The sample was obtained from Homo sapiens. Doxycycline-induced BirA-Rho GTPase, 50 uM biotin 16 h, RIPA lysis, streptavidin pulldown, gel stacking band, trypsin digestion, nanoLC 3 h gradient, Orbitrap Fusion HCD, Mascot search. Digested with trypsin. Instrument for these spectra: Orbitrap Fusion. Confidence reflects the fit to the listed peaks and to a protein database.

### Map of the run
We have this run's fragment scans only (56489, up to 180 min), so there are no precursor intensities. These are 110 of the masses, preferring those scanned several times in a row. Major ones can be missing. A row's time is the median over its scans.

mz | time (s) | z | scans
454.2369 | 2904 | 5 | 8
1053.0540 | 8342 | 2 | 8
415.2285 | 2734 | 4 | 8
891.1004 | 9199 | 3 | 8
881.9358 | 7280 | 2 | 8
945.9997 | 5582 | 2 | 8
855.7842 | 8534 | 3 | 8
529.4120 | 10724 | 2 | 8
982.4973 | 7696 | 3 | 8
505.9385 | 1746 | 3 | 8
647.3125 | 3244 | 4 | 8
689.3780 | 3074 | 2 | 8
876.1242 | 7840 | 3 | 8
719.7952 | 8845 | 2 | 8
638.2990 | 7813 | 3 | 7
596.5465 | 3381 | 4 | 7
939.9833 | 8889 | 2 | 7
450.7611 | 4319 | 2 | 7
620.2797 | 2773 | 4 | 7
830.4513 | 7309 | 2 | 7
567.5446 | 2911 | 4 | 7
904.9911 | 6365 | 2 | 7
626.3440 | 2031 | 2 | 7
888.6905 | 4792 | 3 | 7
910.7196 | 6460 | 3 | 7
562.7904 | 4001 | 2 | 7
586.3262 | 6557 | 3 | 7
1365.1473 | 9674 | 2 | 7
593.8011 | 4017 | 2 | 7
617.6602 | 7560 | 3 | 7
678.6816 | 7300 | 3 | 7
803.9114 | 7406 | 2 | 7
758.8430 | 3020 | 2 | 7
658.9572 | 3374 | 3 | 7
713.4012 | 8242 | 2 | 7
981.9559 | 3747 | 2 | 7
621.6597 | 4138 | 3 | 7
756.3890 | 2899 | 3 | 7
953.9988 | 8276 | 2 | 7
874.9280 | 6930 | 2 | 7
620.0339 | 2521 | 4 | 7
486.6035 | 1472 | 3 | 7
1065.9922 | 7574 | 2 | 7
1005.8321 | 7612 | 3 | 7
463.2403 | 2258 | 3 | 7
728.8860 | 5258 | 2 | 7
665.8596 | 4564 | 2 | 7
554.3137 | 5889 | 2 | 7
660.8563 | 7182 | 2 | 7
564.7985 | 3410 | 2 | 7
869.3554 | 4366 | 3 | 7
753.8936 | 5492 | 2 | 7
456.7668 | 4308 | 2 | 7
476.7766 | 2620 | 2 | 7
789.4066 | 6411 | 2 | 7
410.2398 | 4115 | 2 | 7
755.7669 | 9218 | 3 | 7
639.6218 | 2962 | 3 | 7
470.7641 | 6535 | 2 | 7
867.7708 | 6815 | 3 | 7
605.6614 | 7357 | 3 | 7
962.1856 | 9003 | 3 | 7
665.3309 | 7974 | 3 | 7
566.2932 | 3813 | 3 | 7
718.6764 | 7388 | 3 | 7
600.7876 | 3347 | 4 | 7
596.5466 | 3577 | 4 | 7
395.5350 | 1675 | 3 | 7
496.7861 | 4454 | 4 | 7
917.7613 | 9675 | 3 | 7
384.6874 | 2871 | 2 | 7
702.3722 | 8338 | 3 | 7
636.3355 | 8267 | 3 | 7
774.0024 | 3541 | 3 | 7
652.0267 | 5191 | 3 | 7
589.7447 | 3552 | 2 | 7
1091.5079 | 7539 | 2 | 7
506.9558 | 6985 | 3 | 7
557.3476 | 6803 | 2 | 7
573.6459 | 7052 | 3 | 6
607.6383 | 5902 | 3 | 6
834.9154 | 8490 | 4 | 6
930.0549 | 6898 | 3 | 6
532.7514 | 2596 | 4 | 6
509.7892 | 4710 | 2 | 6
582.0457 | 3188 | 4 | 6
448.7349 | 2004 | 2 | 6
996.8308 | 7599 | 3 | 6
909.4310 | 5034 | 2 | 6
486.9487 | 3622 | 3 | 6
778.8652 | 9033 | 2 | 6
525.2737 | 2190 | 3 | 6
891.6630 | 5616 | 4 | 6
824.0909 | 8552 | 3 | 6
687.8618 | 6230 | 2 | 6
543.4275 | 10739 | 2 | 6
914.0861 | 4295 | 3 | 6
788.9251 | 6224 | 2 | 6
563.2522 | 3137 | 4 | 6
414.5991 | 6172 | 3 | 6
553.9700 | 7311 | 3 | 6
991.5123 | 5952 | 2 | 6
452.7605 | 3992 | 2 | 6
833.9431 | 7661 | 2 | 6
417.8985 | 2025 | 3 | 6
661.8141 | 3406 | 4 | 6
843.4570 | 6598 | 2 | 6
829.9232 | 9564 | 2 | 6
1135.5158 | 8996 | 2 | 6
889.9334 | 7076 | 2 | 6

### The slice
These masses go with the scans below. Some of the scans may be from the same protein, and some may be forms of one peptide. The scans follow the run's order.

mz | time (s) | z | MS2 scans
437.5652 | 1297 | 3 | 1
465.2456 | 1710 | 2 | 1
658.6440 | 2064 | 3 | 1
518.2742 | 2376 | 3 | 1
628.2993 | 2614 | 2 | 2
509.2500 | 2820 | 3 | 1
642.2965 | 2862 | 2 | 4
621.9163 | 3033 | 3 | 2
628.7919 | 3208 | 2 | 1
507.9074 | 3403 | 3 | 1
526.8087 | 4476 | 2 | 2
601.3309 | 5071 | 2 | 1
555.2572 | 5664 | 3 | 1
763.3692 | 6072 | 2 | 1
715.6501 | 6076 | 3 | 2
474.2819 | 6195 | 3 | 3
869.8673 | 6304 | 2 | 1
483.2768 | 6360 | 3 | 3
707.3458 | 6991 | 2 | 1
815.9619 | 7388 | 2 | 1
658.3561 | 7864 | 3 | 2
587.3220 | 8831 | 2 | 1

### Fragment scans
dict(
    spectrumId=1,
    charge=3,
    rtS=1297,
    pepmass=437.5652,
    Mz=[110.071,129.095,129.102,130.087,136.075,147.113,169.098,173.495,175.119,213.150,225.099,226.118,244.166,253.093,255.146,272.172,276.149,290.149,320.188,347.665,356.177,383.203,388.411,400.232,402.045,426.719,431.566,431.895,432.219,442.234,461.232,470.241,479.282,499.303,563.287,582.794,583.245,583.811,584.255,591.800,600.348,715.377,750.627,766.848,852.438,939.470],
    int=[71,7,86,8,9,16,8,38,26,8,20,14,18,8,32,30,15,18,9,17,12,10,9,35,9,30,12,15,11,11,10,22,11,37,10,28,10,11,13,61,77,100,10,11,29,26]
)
Peptide candidates: {"KGSVSHDTVQPR": "confident"}
Assignments:
m/z 175.119: y1
m/z 272.172: y2
m/z 400.232: y3
m/z 499.303: y4
m/z 600.348: y5
m/z 715.377: y6
m/z 852.438: y7
m/z 426.719: y7++
m/z 939.470: y8
m/z 470.241: y8++
m/z 563.287: y10++
m/z 591.800: y11++
m/z 356.177: b7++
m/z 383.203: y3-NH3
m/z 461.232: y8-H2O++
m/z 582.794: y11-H2O++
m/z 169.098: b2-NH3
m/z 255.146: b3-H2O
m/z 442.234: b5-NH3
m/z 290.149: b6-NH3++
m/z 347.665: b7-NH3++
m/z 431.566: parent-H2O+++
m/z 431.895: parent-NH3+++
m/z 225.099: internal SH
m/z 226.118: internal QP
m/z 253.093: internal HD
m/z 110.071: imm(H)

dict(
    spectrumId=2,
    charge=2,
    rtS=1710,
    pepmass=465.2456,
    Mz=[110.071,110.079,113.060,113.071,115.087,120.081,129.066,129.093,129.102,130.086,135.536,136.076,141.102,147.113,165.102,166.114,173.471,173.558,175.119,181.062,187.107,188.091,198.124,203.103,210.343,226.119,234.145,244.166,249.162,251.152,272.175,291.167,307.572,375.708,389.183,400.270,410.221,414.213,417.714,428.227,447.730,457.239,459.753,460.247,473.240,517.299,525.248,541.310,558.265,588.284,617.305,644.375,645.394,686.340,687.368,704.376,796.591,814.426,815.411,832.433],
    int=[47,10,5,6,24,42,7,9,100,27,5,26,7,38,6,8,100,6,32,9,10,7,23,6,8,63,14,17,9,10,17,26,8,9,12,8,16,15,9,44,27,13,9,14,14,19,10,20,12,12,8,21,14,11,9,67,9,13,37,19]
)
Peptide candidates: {"PQYLHGSK": "confident"}
Assignments:
m/z 147.113: y1
m/z 234.145: y2
m/z 291.167: y3
m/z 428.227: y4
m/z 541.310: y5
m/z 704.376: y6
m/z 832.433: y7
m/z 226.119: b2
m/z 389.183: b3
m/z 129.102: y1-H2O
m/z 130.086: y1-NH3
m/z 814.426: y7-H2O
m/z 815.411: y7-NH3
m/z 198.124: a2
m/z 251.152: internal LH
m/z 414.213: internal YLH
m/z 110.071: imm(H)
m/z 136.076: imm(Y)

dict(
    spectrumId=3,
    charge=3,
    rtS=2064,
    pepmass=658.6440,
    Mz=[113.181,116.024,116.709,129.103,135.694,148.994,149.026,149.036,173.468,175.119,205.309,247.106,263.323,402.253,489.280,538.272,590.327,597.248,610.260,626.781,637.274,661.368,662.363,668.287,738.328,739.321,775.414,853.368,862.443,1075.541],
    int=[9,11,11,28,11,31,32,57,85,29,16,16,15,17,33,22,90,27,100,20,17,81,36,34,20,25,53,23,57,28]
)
Peptide candidates: {"QYNHAAANQNSNATSNIR": "probable"}
Assignments:
m/z 175.119: y1
m/z 402.253: y3
m/z 489.280: y4
m/z 590.327: y5
m/z 661.368: y6
m/z 775.414: y7
m/z 862.443: y8
m/z 597.248: b5-NH3
m/z 668.287: b6-NH3
m/z 738.328: b7-H2O
m/z 739.321: b7-NH3
m/z 853.368: b8-NH3

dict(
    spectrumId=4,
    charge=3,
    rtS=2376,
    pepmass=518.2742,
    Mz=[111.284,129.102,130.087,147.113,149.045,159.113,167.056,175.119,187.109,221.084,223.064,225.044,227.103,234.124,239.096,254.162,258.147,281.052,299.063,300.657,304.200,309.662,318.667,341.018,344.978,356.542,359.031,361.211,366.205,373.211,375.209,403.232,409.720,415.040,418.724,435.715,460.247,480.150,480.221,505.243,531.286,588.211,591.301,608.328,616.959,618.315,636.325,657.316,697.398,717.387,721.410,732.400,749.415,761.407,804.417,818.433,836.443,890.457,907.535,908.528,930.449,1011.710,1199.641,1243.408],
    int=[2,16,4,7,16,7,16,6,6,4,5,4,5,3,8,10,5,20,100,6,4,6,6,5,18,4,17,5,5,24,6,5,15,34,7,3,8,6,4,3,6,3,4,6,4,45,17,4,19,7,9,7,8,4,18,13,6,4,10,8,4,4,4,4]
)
Peptide candidates: {"RPHGSTLSVSASPEK": "confident"}
Assignments:
m/z 147.113: y1
m/z 373.211: y3
m/z 187.109: y3++
m/z 460.247: y4
m/z 531.286: y5
m/z 618.315: y6
m/z 309.662: y6++
m/z 717.387: y7
m/z 804.417: y8
m/z 254.162: b2
m/z 636.325: b6
m/z 318.667: b6++
m/z 749.415: b7
m/z 375.209: b7++
m/z 836.443: b8
m/z 418.724: b8++
m/z 129.102: y1-H2O
m/z 130.087: y1-NH3
m/z 258.147: y2-H2O
m/z 300.657: y6-H2O++
m/z 366.205: b7-H2O++
m/z 818.433: b8-H2O
m/z 409.720: b8-H2O++
m/z 608.328: a6
m/z 480.221: internal PHGST

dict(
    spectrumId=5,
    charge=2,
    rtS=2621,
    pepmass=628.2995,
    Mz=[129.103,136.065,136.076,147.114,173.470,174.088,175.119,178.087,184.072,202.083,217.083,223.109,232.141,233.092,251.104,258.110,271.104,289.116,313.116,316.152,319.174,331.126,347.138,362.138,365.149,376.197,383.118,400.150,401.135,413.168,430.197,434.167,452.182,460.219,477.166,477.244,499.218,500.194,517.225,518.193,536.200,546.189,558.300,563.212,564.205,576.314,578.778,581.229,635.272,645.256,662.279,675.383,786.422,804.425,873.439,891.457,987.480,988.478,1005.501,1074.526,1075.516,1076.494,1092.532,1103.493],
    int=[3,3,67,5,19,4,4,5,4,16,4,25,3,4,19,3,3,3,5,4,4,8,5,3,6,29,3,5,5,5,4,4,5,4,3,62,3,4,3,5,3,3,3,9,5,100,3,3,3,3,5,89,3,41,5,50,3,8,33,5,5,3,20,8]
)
Peptide candidates: {"YSNSEVVTGSGR": "confident"}
Assignments:
m/z 175.119: y1
m/z 232.141: y2
m/z 319.174: y3
m/z 376.197: y4
m/z 477.244: y5
m/z 576.314: y6
m/z 675.383: y7
m/z 804.425: y8
m/z 891.457: y9
m/z 1005.501: y10
m/z 1092.532: y11
m/z 251.104: b2
m/z 365.149: b3
m/z 452.182: b4
m/z 581.229: b5
m/z 460.219: y5-NH3
m/z 558.300: y6-H2O
m/z 786.422: y8-H2O
m/z 873.439: y9-H2O
m/z 987.480: y10-H2O
m/z 988.478: y10-NH3
m/z 1074.526: y11-H2O
m/z 1075.516: y11-NH3
m/z 233.092: b2-H2O
m/z 347.138: b3-H2O
m/z 434.167: b4-H2O
m/z 563.212: b5-H2O
m/z 662.279: b6-H2O
m/z 223.109: a2
m/z 174.088: internal SN-CO
m/z 184.072: internal SN-H2O
m/z 202.083: internal SN
m/z 217.083: internal SE
m/z 271.104: internal SNS-H2O
m/z 289.116: internal SNS
m/z 313.116: internal NSE-H2O
m/z 316.152: internal SEV
m/z 331.126: internal NSE
m/z 430.197: internal NSEV
m/z 136.076: imm(Y)

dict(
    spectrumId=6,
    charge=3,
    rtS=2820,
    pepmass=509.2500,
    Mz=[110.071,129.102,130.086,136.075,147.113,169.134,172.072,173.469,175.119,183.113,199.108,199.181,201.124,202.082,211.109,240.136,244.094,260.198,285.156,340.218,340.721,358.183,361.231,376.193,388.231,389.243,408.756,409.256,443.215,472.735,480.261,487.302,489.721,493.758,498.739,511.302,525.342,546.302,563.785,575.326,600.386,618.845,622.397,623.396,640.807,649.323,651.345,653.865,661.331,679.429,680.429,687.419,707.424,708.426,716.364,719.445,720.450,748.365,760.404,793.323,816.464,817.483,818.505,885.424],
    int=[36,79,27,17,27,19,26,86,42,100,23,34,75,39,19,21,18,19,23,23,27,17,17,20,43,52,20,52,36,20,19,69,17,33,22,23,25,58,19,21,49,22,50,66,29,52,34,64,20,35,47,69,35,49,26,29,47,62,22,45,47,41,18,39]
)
Peptide candidates: {"EVGNLQHSN[Deamidated]GLNSR": "confident"}
Assignments:
m/z 175.119: y1
m/z 376.193: y3
m/z 546.302: y5
m/z 661.331: y6
m/z 748.365: y7
m/z 885.424: y8
m/z 443.215: y8++
m/z 563.785: y10++
m/z 649.323: y12++
m/z 358.183: y3-H2O
m/z 498.739: y9-NH3++
m/z 640.807: y12-NH3++
m/z 211.109: b2-H2O
m/z 201.124: a2
m/z 285.156: internal GNL
m/z 110.071: imm(H)

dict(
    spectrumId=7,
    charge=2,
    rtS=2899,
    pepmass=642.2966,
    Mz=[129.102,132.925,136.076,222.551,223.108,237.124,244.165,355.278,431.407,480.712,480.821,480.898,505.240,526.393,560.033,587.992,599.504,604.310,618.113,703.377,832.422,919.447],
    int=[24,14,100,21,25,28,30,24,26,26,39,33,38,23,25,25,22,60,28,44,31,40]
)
Peptide candidates: {"YSNSEVVTGS[Formyl]GR": "unlikely", "YSNSEVVT[Formyl]GSGR": "unlikely"}
Assignments under the best match:
m/z 505.240: y5
m/z 604.310: y6
m/z 703.377: y7
m/z 832.422: y8
m/z 919.447: y9
m/z 223.108: a2
m/z 136.076: imm(Y)

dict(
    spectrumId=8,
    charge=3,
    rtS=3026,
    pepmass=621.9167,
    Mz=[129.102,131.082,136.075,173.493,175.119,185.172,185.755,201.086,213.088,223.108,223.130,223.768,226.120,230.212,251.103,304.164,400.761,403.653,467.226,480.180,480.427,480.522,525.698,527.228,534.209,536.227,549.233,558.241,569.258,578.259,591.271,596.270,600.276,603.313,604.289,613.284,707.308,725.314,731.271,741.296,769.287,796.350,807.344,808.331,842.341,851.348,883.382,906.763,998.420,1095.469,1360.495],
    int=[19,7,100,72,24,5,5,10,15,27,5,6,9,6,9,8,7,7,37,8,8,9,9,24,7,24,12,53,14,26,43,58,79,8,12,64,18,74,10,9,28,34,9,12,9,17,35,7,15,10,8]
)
Peptide candidates: {"YSNKDC[Carboxymethyl]PDSAEEYER": "confident"}
Assignments:
m/z 175.119: y1
m/z 304.164: y2
m/z 467.226: y3
m/z 596.270: y4
m/z 725.314: y5
m/z 796.350: y6
m/z 883.382: y7
m/z 998.420: y8
m/z 1095.469: y9
m/z 251.103: b2
m/z 769.287: b6
m/z 578.259: y4-H2O
m/z 707.308: y5-H2O
m/z 741.296: y12-H2O++
m/z 525.698: b9-H2O++
m/z 223.108: a2
m/z 201.086: internal AE
m/z 213.088: internal PD
m/z 136.075: imm(Y)

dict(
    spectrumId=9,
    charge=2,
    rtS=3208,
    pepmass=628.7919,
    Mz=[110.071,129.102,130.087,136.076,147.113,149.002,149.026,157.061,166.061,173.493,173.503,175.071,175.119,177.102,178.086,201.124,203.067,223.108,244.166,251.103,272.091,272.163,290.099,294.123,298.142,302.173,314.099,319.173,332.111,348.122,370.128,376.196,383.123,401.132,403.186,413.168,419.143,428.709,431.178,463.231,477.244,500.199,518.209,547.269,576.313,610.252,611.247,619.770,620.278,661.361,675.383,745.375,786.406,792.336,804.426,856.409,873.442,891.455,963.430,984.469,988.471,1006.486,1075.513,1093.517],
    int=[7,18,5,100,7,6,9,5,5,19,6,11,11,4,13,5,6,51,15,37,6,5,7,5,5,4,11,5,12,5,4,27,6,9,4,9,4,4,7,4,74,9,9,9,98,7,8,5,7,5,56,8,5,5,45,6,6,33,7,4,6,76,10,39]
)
Relative to scan 5, the neutral mass is about 0.98 Da heavier. Recurring here: that scan's y1, y3, y4, y5, y6, y7, y8 and y9. Moved by the same mass: that scan's y10 to 1006.486, y11 to 1093.517.
Peptide candidates: {"YSN[Deamidated]SEVVTGSGR": "confident"}
Assignments:
m/z 175.119: y1
m/z 319.173: y3
m/z 376.196: y4
m/z 477.244: y5
m/z 576.313: y6
m/z 675.383: y7
m/z 804.426: y8
m/z 891.455: y9
m/z 1006.486: y10
m/z 1093.517: y11
m/z 251.103: b2
m/z 786.406: y8-H2O
m/z 873.442: y9-H2O
m/z 988.471: y10-H2O
m/z 1075.513: y11-H2O
m/z 348.122: b3-H2O
m/z 223.108: a2
m/z 620.278: parent-NH3++
m/z 175.071: internal SN[Deamidated]-CO
m/z 201.124: internal VT
m/z 203.067: internal SN[Deamidated]
m/z 272.091: internal SN[Deamidated]S-H2O
m/z 290.099: internal SN[Deamidated]S
m/z 314.099: internal N[Deamidated]SE-H2O
m/z 332.111: internal N[Deamidated]SE
m/z 419.143: internal SN[Deamidated]SE
m/z 431.178: internal N[Deamidated]SEV
m/z 136.076: imm(Y)

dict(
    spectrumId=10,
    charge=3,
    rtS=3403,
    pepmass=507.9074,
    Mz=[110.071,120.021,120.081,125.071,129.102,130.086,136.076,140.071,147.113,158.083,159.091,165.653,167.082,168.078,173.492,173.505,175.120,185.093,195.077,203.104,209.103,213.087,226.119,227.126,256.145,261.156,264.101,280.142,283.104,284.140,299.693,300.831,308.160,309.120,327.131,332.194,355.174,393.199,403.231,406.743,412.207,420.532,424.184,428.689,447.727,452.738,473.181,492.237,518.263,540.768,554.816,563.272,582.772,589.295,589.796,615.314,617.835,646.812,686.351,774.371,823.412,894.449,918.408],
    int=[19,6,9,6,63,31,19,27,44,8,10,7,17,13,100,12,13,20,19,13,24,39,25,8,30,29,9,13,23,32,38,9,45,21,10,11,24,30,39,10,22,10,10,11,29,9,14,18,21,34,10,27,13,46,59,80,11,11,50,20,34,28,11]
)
Peptide candidates: {"ETNPWAHAPDAANK": "confident"}
Assignments:
m/z 147.113: y1
m/z 261.156: y2
m/z 332.194: y3
m/z 403.231: y4
m/z 518.263: y5
m/z 615.314: y6
m/z 308.160: y6++
m/z 686.351: y7
m/z 823.412: y8
m/z 412.207: y8++
m/z 894.449: y9
m/z 447.727: y9++
m/z 540.768: y10++
m/z 589.295: y11++
m/z 393.199: y11+++
m/z 129.102: y1-H2O
m/z 130.086: y1-NH3
m/z 213.087: b2-H2O
m/z 327.131: b3-H2O
m/z 424.184: b4-H2O
m/z 203.104: a2
m/z 209.103: internal AH
m/z 256.145: internal PW-CO
m/z 280.142: internal AHA
m/z 284.140: internal PW
m/z 492.237: internal PWAH
m/z 563.272: internal PWAHA
m/z 110.071: imm(H)
m/z 159.091: imm(W)
m/z 589.796: y11++ 13C

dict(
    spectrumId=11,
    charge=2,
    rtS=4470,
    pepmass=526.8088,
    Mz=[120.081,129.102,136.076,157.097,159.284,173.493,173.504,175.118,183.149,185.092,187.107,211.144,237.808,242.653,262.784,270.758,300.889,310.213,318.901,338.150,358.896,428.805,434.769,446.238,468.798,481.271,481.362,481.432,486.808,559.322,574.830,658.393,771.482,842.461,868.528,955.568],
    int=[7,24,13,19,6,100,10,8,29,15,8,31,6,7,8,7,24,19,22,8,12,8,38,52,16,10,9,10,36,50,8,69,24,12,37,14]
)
Peptide candidates: {"PSPLVLPSSR": "confident"}
Assignments:
m/z 175.118: y1
m/z 446.238: y4
m/z 559.322: y5
m/z 658.393: y6
m/z 771.482: y7
m/z 868.528: y8
m/z 434.769: y8++
m/z 955.568: y9
m/z 185.092: b2
m/z 157.097: a2
m/z 183.149: internal PL-CO
m/z 211.144: internal PL
m/z 310.213: internal PLV

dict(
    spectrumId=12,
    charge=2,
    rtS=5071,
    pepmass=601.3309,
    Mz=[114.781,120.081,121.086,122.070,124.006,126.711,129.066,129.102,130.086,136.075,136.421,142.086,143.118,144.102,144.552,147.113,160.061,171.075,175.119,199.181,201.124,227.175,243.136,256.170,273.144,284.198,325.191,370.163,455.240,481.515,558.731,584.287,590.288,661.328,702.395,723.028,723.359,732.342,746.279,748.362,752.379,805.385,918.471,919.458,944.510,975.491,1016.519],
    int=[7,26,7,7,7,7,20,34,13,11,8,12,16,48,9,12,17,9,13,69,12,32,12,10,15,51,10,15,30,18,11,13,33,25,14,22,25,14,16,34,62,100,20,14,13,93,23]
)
Peptide candidates: {"LLGLGSAS[Formyl]GSVGR": "possible", "LLGLGSASGS[Formyl]VGR": "possible"}
Assignments under the best match:
m/z 175.119: y1
m/z 590.288: y6
m/z 661.328: y7
m/z 748.362: y8
m/z 805.385: y9
m/z 918.471: y10
m/z 975.491: y11
m/z 227.175: b2
m/z 284.198: b3
m/z 199.181: a2

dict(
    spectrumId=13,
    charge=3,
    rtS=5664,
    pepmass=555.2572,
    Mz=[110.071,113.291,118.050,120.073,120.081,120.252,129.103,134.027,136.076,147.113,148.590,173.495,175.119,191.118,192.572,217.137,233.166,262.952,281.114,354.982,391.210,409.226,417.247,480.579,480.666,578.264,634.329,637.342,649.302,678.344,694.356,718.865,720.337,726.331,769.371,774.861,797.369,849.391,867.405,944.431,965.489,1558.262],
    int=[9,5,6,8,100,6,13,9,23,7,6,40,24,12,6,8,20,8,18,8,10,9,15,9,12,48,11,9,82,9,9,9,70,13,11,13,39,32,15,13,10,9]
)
Peptide candidates: {"LSHAVGC[Carboxymethyl]AFAAC[Carboxymethyl]LER": "confident"}
Assignments:
m/z 175.119: y1
m/z 417.247: y3
m/z 578.264: y4
m/z 649.302: y5
m/z 720.337: y6
m/z 867.405: y7
m/z 409.226: b4
m/z 726.331: b7
m/z 797.369: b8
m/z 944.431: b9
m/z 849.391: y7-H2O
m/z 391.210: b4-H2O
m/z 769.371: a8
m/z 110.071: imm(H)
m/z 120.081: imm(F)

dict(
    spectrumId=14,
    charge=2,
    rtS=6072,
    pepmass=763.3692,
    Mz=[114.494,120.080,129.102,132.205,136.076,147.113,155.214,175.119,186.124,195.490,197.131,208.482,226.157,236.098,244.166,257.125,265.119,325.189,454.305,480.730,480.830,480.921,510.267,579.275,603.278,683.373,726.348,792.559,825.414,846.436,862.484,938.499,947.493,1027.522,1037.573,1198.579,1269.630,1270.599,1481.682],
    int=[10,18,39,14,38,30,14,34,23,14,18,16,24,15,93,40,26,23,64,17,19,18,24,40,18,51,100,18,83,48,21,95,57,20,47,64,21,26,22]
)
Peptide candidates: {"GAQAC[Carboxymethyl]VLVFSTTDR": "confident"}
Assignments:
m/z 175.119: y1
m/z 579.275: y5
m/z 726.348: y6
m/z 825.414: y7
m/z 938.499: y8
m/z 1037.573: y9
m/z 1198.579: y10
m/z 1269.630: y11
m/z 257.125: b3
m/z 120.080: imm(F)
Probably mixed in: YTPVQQGPVGVNVTYGGDPIPK [z=3] - y1 147.113, y2 244.166, b2 265.119, y4 454.305, y7 683.373, y8 846.436, y9 947.493, b10 1027.522

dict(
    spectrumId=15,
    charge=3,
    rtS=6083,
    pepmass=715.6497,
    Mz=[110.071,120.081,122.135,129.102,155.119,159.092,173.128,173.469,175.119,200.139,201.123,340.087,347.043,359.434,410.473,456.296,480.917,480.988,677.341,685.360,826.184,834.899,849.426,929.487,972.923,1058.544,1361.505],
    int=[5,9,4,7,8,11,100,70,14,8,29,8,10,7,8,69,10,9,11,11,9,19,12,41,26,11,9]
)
Peptide candidates: {"TVC[Carboxymethyl]DWETGHEPFNDPALR": "probable"}
Assignments:
m/z 175.119: y1
m/z 456.296: y4
m/z 685.360: y6
m/z 929.487: y8
m/z 1058.544: y9
m/z 677.341: y12++
m/z 834.899: y14++
m/z 972.923: y16++
m/z 201.123: b2
m/z 173.128: a2
m/z 110.071: imm(H)
m/z 120.081: imm(F)
m/z 159.092: imm(W)

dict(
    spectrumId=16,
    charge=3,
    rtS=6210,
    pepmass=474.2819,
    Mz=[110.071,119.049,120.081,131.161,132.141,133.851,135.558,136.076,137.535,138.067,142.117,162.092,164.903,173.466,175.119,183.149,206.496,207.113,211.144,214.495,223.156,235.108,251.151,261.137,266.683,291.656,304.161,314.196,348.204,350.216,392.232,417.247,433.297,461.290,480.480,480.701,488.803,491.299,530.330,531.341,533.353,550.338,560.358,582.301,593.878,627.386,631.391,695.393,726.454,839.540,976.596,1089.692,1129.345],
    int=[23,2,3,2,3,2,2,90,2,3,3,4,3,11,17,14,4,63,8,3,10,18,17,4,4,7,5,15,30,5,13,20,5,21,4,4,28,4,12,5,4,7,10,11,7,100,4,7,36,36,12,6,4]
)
Peptide candidates: {"YAPLHLVPLIER": "confident"}
Assignments:
m/z 175.119: y1
m/z 304.161: y2
m/z 417.247: y3
m/z 530.330: y4
m/z 627.386: y5
m/z 314.196: y5++
m/z 726.454: y6
m/z 839.540: y7
m/z 976.596: y8
m/z 488.803: y8++
m/z 1089.692: y9
m/z 593.878: y10++
m/z 235.108: b2
m/z 582.301: b5
m/z 291.656: b5++
m/z 695.393: b6
m/z 348.204: b6++
m/z 550.338: b10-H2O++
m/z 207.113: a2
m/z 183.149: internal PL-CO
m/z 211.144: internal PL
m/z 223.156: internal LH-CO
m/z 251.151: internal LH
m/z 461.290: internal PLHL
m/z 560.358: internal PLHLV
m/z 110.071: imm(H)
m/z 136.076: imm(Y)

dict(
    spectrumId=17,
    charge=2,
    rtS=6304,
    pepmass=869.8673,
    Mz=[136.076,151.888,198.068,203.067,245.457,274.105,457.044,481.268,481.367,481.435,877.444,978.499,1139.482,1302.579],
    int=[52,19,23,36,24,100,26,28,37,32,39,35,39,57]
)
Peptide candidates: {"SDAYYC[Carboxymethyl]TGDVTAWTK": "probable"}
Assignments:
m/z 877.444: y8
m/z 978.499: y9
m/z 1302.579: y11
m/z 203.067: b2
m/z 274.105: b3
m/z 136.076: imm(Y)

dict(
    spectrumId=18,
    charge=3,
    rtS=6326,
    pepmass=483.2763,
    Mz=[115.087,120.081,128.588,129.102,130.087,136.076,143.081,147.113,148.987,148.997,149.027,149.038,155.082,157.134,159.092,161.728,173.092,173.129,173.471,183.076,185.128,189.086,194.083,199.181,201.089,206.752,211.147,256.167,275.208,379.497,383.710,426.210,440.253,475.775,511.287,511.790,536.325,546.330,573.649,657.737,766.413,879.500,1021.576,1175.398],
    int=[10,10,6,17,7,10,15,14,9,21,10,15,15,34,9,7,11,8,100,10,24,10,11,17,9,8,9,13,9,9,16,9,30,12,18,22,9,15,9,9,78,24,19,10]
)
Peptide candidates: {"EALLAALGYK[Carboxymethyl]NVK": "likely"}
Assignments:
m/z 147.113: y1
m/z 546.330: y4
m/z 766.413: y6
m/z 383.710: y6++
m/z 879.500: y7
m/z 440.253: y7++
m/z 475.775: y8++
m/z 1021.576: y9
m/z 511.287: y9++
m/z 201.089: b2
m/z 129.102: y1-H2O
m/z 130.087: y1-NH3
m/z 183.076: b2-H2O
m/z 173.092: a2
m/z 256.167: internal LAA
m/z 136.076: imm(Y)
m/z 511.790: y9++ 13C

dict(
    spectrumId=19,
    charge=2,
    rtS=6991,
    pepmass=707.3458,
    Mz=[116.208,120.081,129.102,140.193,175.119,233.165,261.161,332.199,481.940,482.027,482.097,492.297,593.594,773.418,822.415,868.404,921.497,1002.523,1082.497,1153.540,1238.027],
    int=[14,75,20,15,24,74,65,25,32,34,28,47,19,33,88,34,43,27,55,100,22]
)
Peptide candidates: {"FLAC[Carboxymethyl]VSQDGFLR": "confident"}
Assignments:
m/z 175.119: y1
m/z 492.297: y4
m/z 822.415: y7
m/z 921.497: y8
m/z 1082.497: y9
m/z 1153.540: y10
m/z 261.161: b2
m/z 332.199: b3
m/z 233.165: a2
m/z 120.081: imm(F)

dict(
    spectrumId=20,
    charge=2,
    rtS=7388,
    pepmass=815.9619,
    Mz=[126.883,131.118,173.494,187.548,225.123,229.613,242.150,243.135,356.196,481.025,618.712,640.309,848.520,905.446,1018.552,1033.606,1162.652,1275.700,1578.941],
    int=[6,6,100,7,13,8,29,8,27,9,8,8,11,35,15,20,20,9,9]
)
Peptide candidates: {"LQNIEGGAFLGLSALK": "probable"}
Assignments:
m/z 848.520: y8
m/z 1033.606: y11
m/z 1162.652: y12
m/z 242.150: b2
m/z 356.196: b3
m/z 225.123: b2-NH3

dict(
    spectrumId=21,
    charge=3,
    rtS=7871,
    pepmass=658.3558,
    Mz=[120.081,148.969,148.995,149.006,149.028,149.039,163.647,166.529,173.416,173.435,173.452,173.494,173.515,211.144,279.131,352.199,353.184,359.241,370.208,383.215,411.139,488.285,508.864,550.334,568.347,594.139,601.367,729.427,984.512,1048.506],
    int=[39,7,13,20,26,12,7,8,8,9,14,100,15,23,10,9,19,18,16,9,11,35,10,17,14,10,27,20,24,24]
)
Peptide candidates: {"QLQVVPLFGDM[Oxidation]QIELAR": "probable"}
Assignments:
m/z 359.241: y3
m/z 488.285: y4
m/z 601.367: y5
m/z 729.427: y6
m/z 1048.506: y9
m/z 370.208: b3
m/z 568.347: b5
m/z 984.512: y9-CH4SO
m/z 352.199: b3-H2O
m/z 353.184: b3-NH3
m/z 550.334: b5-H2O
m/z 211.144: internal PL
m/z 120.081: imm(F)

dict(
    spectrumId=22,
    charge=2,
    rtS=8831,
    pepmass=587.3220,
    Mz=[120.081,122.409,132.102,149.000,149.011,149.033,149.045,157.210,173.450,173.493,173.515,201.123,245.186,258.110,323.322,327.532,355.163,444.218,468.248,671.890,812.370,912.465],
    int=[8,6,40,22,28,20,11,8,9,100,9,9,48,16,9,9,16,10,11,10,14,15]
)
Peptide candidates: {"DGLSIQESVLL": "possible"}
Assignments:
m/z 132.102: y1
m/z 245.186: y2
m/z 355.163: b4-H2O
m/z 468.248: b5-H2O
m/z 812.370: b8-H2O

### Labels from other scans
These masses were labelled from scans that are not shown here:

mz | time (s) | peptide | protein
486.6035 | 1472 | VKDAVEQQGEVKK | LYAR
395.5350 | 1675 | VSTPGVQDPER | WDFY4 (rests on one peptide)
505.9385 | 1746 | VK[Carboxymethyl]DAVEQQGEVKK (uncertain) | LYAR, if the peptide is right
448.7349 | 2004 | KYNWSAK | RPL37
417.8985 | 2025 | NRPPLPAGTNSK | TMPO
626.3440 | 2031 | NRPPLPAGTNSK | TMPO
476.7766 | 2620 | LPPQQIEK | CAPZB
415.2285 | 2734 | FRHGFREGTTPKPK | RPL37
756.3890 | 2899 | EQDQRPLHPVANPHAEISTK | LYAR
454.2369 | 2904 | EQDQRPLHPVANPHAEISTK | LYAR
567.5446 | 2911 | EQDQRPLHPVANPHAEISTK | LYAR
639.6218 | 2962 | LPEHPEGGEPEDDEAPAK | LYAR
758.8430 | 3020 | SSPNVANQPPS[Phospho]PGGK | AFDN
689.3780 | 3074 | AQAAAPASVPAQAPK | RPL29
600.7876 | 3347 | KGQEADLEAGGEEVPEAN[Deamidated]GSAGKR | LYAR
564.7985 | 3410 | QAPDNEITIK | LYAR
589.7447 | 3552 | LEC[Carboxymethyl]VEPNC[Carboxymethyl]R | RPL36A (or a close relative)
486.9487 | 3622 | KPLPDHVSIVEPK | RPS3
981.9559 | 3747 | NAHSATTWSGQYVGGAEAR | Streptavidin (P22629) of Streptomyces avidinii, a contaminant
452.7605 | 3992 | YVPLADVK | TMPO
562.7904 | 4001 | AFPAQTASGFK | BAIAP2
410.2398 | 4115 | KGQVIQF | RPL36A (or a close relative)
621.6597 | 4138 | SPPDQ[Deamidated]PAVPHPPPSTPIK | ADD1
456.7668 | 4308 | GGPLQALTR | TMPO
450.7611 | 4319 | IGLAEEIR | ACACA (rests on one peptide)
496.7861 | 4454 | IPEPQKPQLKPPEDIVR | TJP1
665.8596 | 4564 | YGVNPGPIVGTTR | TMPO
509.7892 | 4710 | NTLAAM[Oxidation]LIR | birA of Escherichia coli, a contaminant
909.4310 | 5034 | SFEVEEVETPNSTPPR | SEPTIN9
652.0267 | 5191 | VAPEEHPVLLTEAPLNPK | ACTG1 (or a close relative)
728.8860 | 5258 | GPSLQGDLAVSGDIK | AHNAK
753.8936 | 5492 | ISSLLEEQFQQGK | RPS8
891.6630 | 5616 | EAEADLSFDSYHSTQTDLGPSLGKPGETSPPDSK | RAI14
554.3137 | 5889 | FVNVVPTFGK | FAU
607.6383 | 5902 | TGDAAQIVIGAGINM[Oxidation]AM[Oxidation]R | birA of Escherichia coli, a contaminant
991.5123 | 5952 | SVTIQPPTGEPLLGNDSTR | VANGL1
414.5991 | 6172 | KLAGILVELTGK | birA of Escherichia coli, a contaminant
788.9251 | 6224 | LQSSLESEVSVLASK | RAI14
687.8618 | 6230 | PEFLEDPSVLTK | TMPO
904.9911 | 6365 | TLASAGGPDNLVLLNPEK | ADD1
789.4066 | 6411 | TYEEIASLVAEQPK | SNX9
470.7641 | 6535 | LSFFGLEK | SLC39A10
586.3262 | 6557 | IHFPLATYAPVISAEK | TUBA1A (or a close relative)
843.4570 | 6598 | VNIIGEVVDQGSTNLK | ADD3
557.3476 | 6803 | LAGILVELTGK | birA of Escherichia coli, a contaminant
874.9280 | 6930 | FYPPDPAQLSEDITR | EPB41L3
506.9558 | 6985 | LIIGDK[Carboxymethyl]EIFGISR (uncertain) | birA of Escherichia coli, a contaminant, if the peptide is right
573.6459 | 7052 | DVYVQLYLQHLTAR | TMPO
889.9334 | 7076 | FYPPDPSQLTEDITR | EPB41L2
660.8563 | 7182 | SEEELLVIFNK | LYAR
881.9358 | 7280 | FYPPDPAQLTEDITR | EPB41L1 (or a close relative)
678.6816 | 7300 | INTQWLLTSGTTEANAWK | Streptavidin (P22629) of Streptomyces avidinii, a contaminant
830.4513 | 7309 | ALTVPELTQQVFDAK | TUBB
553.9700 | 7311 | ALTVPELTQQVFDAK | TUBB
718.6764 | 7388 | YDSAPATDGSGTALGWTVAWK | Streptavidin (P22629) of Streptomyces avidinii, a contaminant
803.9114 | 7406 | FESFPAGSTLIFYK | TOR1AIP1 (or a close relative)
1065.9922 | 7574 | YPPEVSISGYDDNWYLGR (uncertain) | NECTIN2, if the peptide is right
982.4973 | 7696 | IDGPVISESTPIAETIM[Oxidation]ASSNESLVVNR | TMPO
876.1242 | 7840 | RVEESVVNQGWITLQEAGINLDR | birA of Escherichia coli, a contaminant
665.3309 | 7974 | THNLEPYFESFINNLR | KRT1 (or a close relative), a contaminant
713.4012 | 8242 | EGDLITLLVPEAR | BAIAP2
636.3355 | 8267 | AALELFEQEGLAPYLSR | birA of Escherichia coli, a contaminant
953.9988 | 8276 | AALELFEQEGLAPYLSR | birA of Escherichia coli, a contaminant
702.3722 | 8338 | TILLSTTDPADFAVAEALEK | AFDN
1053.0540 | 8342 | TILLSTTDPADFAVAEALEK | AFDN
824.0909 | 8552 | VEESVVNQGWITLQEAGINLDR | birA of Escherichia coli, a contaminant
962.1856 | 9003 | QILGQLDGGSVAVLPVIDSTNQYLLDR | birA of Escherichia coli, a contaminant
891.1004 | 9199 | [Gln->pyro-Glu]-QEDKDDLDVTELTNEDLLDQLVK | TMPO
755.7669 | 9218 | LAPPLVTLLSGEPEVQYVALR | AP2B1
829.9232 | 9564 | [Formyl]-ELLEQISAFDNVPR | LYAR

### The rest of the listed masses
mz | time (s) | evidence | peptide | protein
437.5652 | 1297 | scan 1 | KGSVSHDTVQPR | REPS1
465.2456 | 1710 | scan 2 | PQYLHGSK | CYFIP1
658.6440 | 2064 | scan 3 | QYNHAAANQNSNATSNIR | USP6NL
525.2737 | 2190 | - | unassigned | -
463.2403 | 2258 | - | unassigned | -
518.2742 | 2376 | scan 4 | RPHGSTLSVSASPEK | USP6NL
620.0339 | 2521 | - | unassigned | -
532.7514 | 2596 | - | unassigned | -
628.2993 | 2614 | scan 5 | YSNSEVVTGSGR | CYFIP1
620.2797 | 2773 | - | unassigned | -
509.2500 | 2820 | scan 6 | EVGNLQHSN[Deamidated]GLNSR | NECTIN3
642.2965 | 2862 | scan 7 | YSNSEVVTGS[Formyl]GR (only a guess) | CYFIP1, if the peptide is right
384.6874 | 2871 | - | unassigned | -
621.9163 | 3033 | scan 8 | YSNKDC[Carboxymethyl]PDSAEEYER | CYFIP1
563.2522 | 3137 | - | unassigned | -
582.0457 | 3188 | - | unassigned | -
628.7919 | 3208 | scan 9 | YSN[Deamidated]SEVVTGSGR | CYFIP1
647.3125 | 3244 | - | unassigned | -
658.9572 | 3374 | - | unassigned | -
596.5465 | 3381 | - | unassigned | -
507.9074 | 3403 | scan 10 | ETNPWAHAPDAANK | NUMB
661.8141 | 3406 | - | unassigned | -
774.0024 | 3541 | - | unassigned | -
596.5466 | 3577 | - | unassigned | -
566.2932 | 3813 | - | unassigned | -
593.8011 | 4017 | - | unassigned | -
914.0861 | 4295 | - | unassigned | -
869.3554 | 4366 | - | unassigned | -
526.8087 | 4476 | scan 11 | PSPLVLPSSR | USP6NL
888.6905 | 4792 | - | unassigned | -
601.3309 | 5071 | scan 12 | LLGLGSAS[Formyl]GSVGR (site uncertain) | MMTAG2
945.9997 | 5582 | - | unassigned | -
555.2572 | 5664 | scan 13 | LSHAVGC[Carboxymethyl]AFAAC[Carboxymethyl]LER | NUMB (or a close relative)
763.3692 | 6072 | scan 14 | GAQAC[Carboxymethyl]VLVFSTTDR | RAB23
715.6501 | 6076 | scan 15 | TVC[Carboxymethyl]DWETGHEPFNDPALR | CYFIP1
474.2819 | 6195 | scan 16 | YAPLHLVPLIER | CYFIP1 (or a close relative)
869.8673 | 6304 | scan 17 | SDAYYC[Carboxymethyl]TGDVTAWTK | PARP1
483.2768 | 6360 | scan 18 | EALLAALGYK[Carboxymethyl]NVK (uncertain) | MMTAG2, if the peptide is right
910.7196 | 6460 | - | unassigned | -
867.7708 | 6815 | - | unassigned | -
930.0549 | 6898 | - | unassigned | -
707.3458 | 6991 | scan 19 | FLAC[Carboxymethyl]VSQDGFLR | WDR20
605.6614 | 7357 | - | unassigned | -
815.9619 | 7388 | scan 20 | LQNIEGGAFLGLSALK | SLITRK4
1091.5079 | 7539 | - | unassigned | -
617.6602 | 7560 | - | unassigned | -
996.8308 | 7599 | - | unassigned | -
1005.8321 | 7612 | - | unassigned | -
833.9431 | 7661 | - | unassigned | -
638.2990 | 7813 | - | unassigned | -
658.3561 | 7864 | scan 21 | QLQVVPLFGDM[Oxidation]QIELAR | CYFIP1 (or a close relative)
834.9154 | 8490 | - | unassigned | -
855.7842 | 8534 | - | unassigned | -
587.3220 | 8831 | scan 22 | DGLSIQESVLL (uncertain) | USP6NL, if the peptide is right
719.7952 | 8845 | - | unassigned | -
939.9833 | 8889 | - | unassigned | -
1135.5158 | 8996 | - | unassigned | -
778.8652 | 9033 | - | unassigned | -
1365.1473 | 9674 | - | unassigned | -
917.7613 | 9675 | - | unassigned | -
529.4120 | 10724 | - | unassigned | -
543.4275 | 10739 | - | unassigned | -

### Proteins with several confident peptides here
- Scans 2, 5, 8, 9, 15, 16 and 21: 6 peptides of Cytoplasmic FMR1-interacting protein 1 (CYFIP1, Q7L576). These scans cover residues 301-317, 366-377, 423-437, 517-534, 885-892 and 1054-1065 of its 1253 residues. 2 of the peptides could also come from a close relative. Scan 7 may belong here too.
- Scans 3, 4 and 11: 3 peptides of USP6 N-terminal-like protein (USP6NL, Q92738). These scans cover residues 463-480, 669-683 and 688-697 of its 828 residues. Scan 22 may belong here too.
- Scans 10 and 13: 2 peptides of Protein numb homolog (NUMB, P49757). These scans cover residues 154-168 and 393-406 of its 651 residues. 1 of the peptides could also come from a close relative.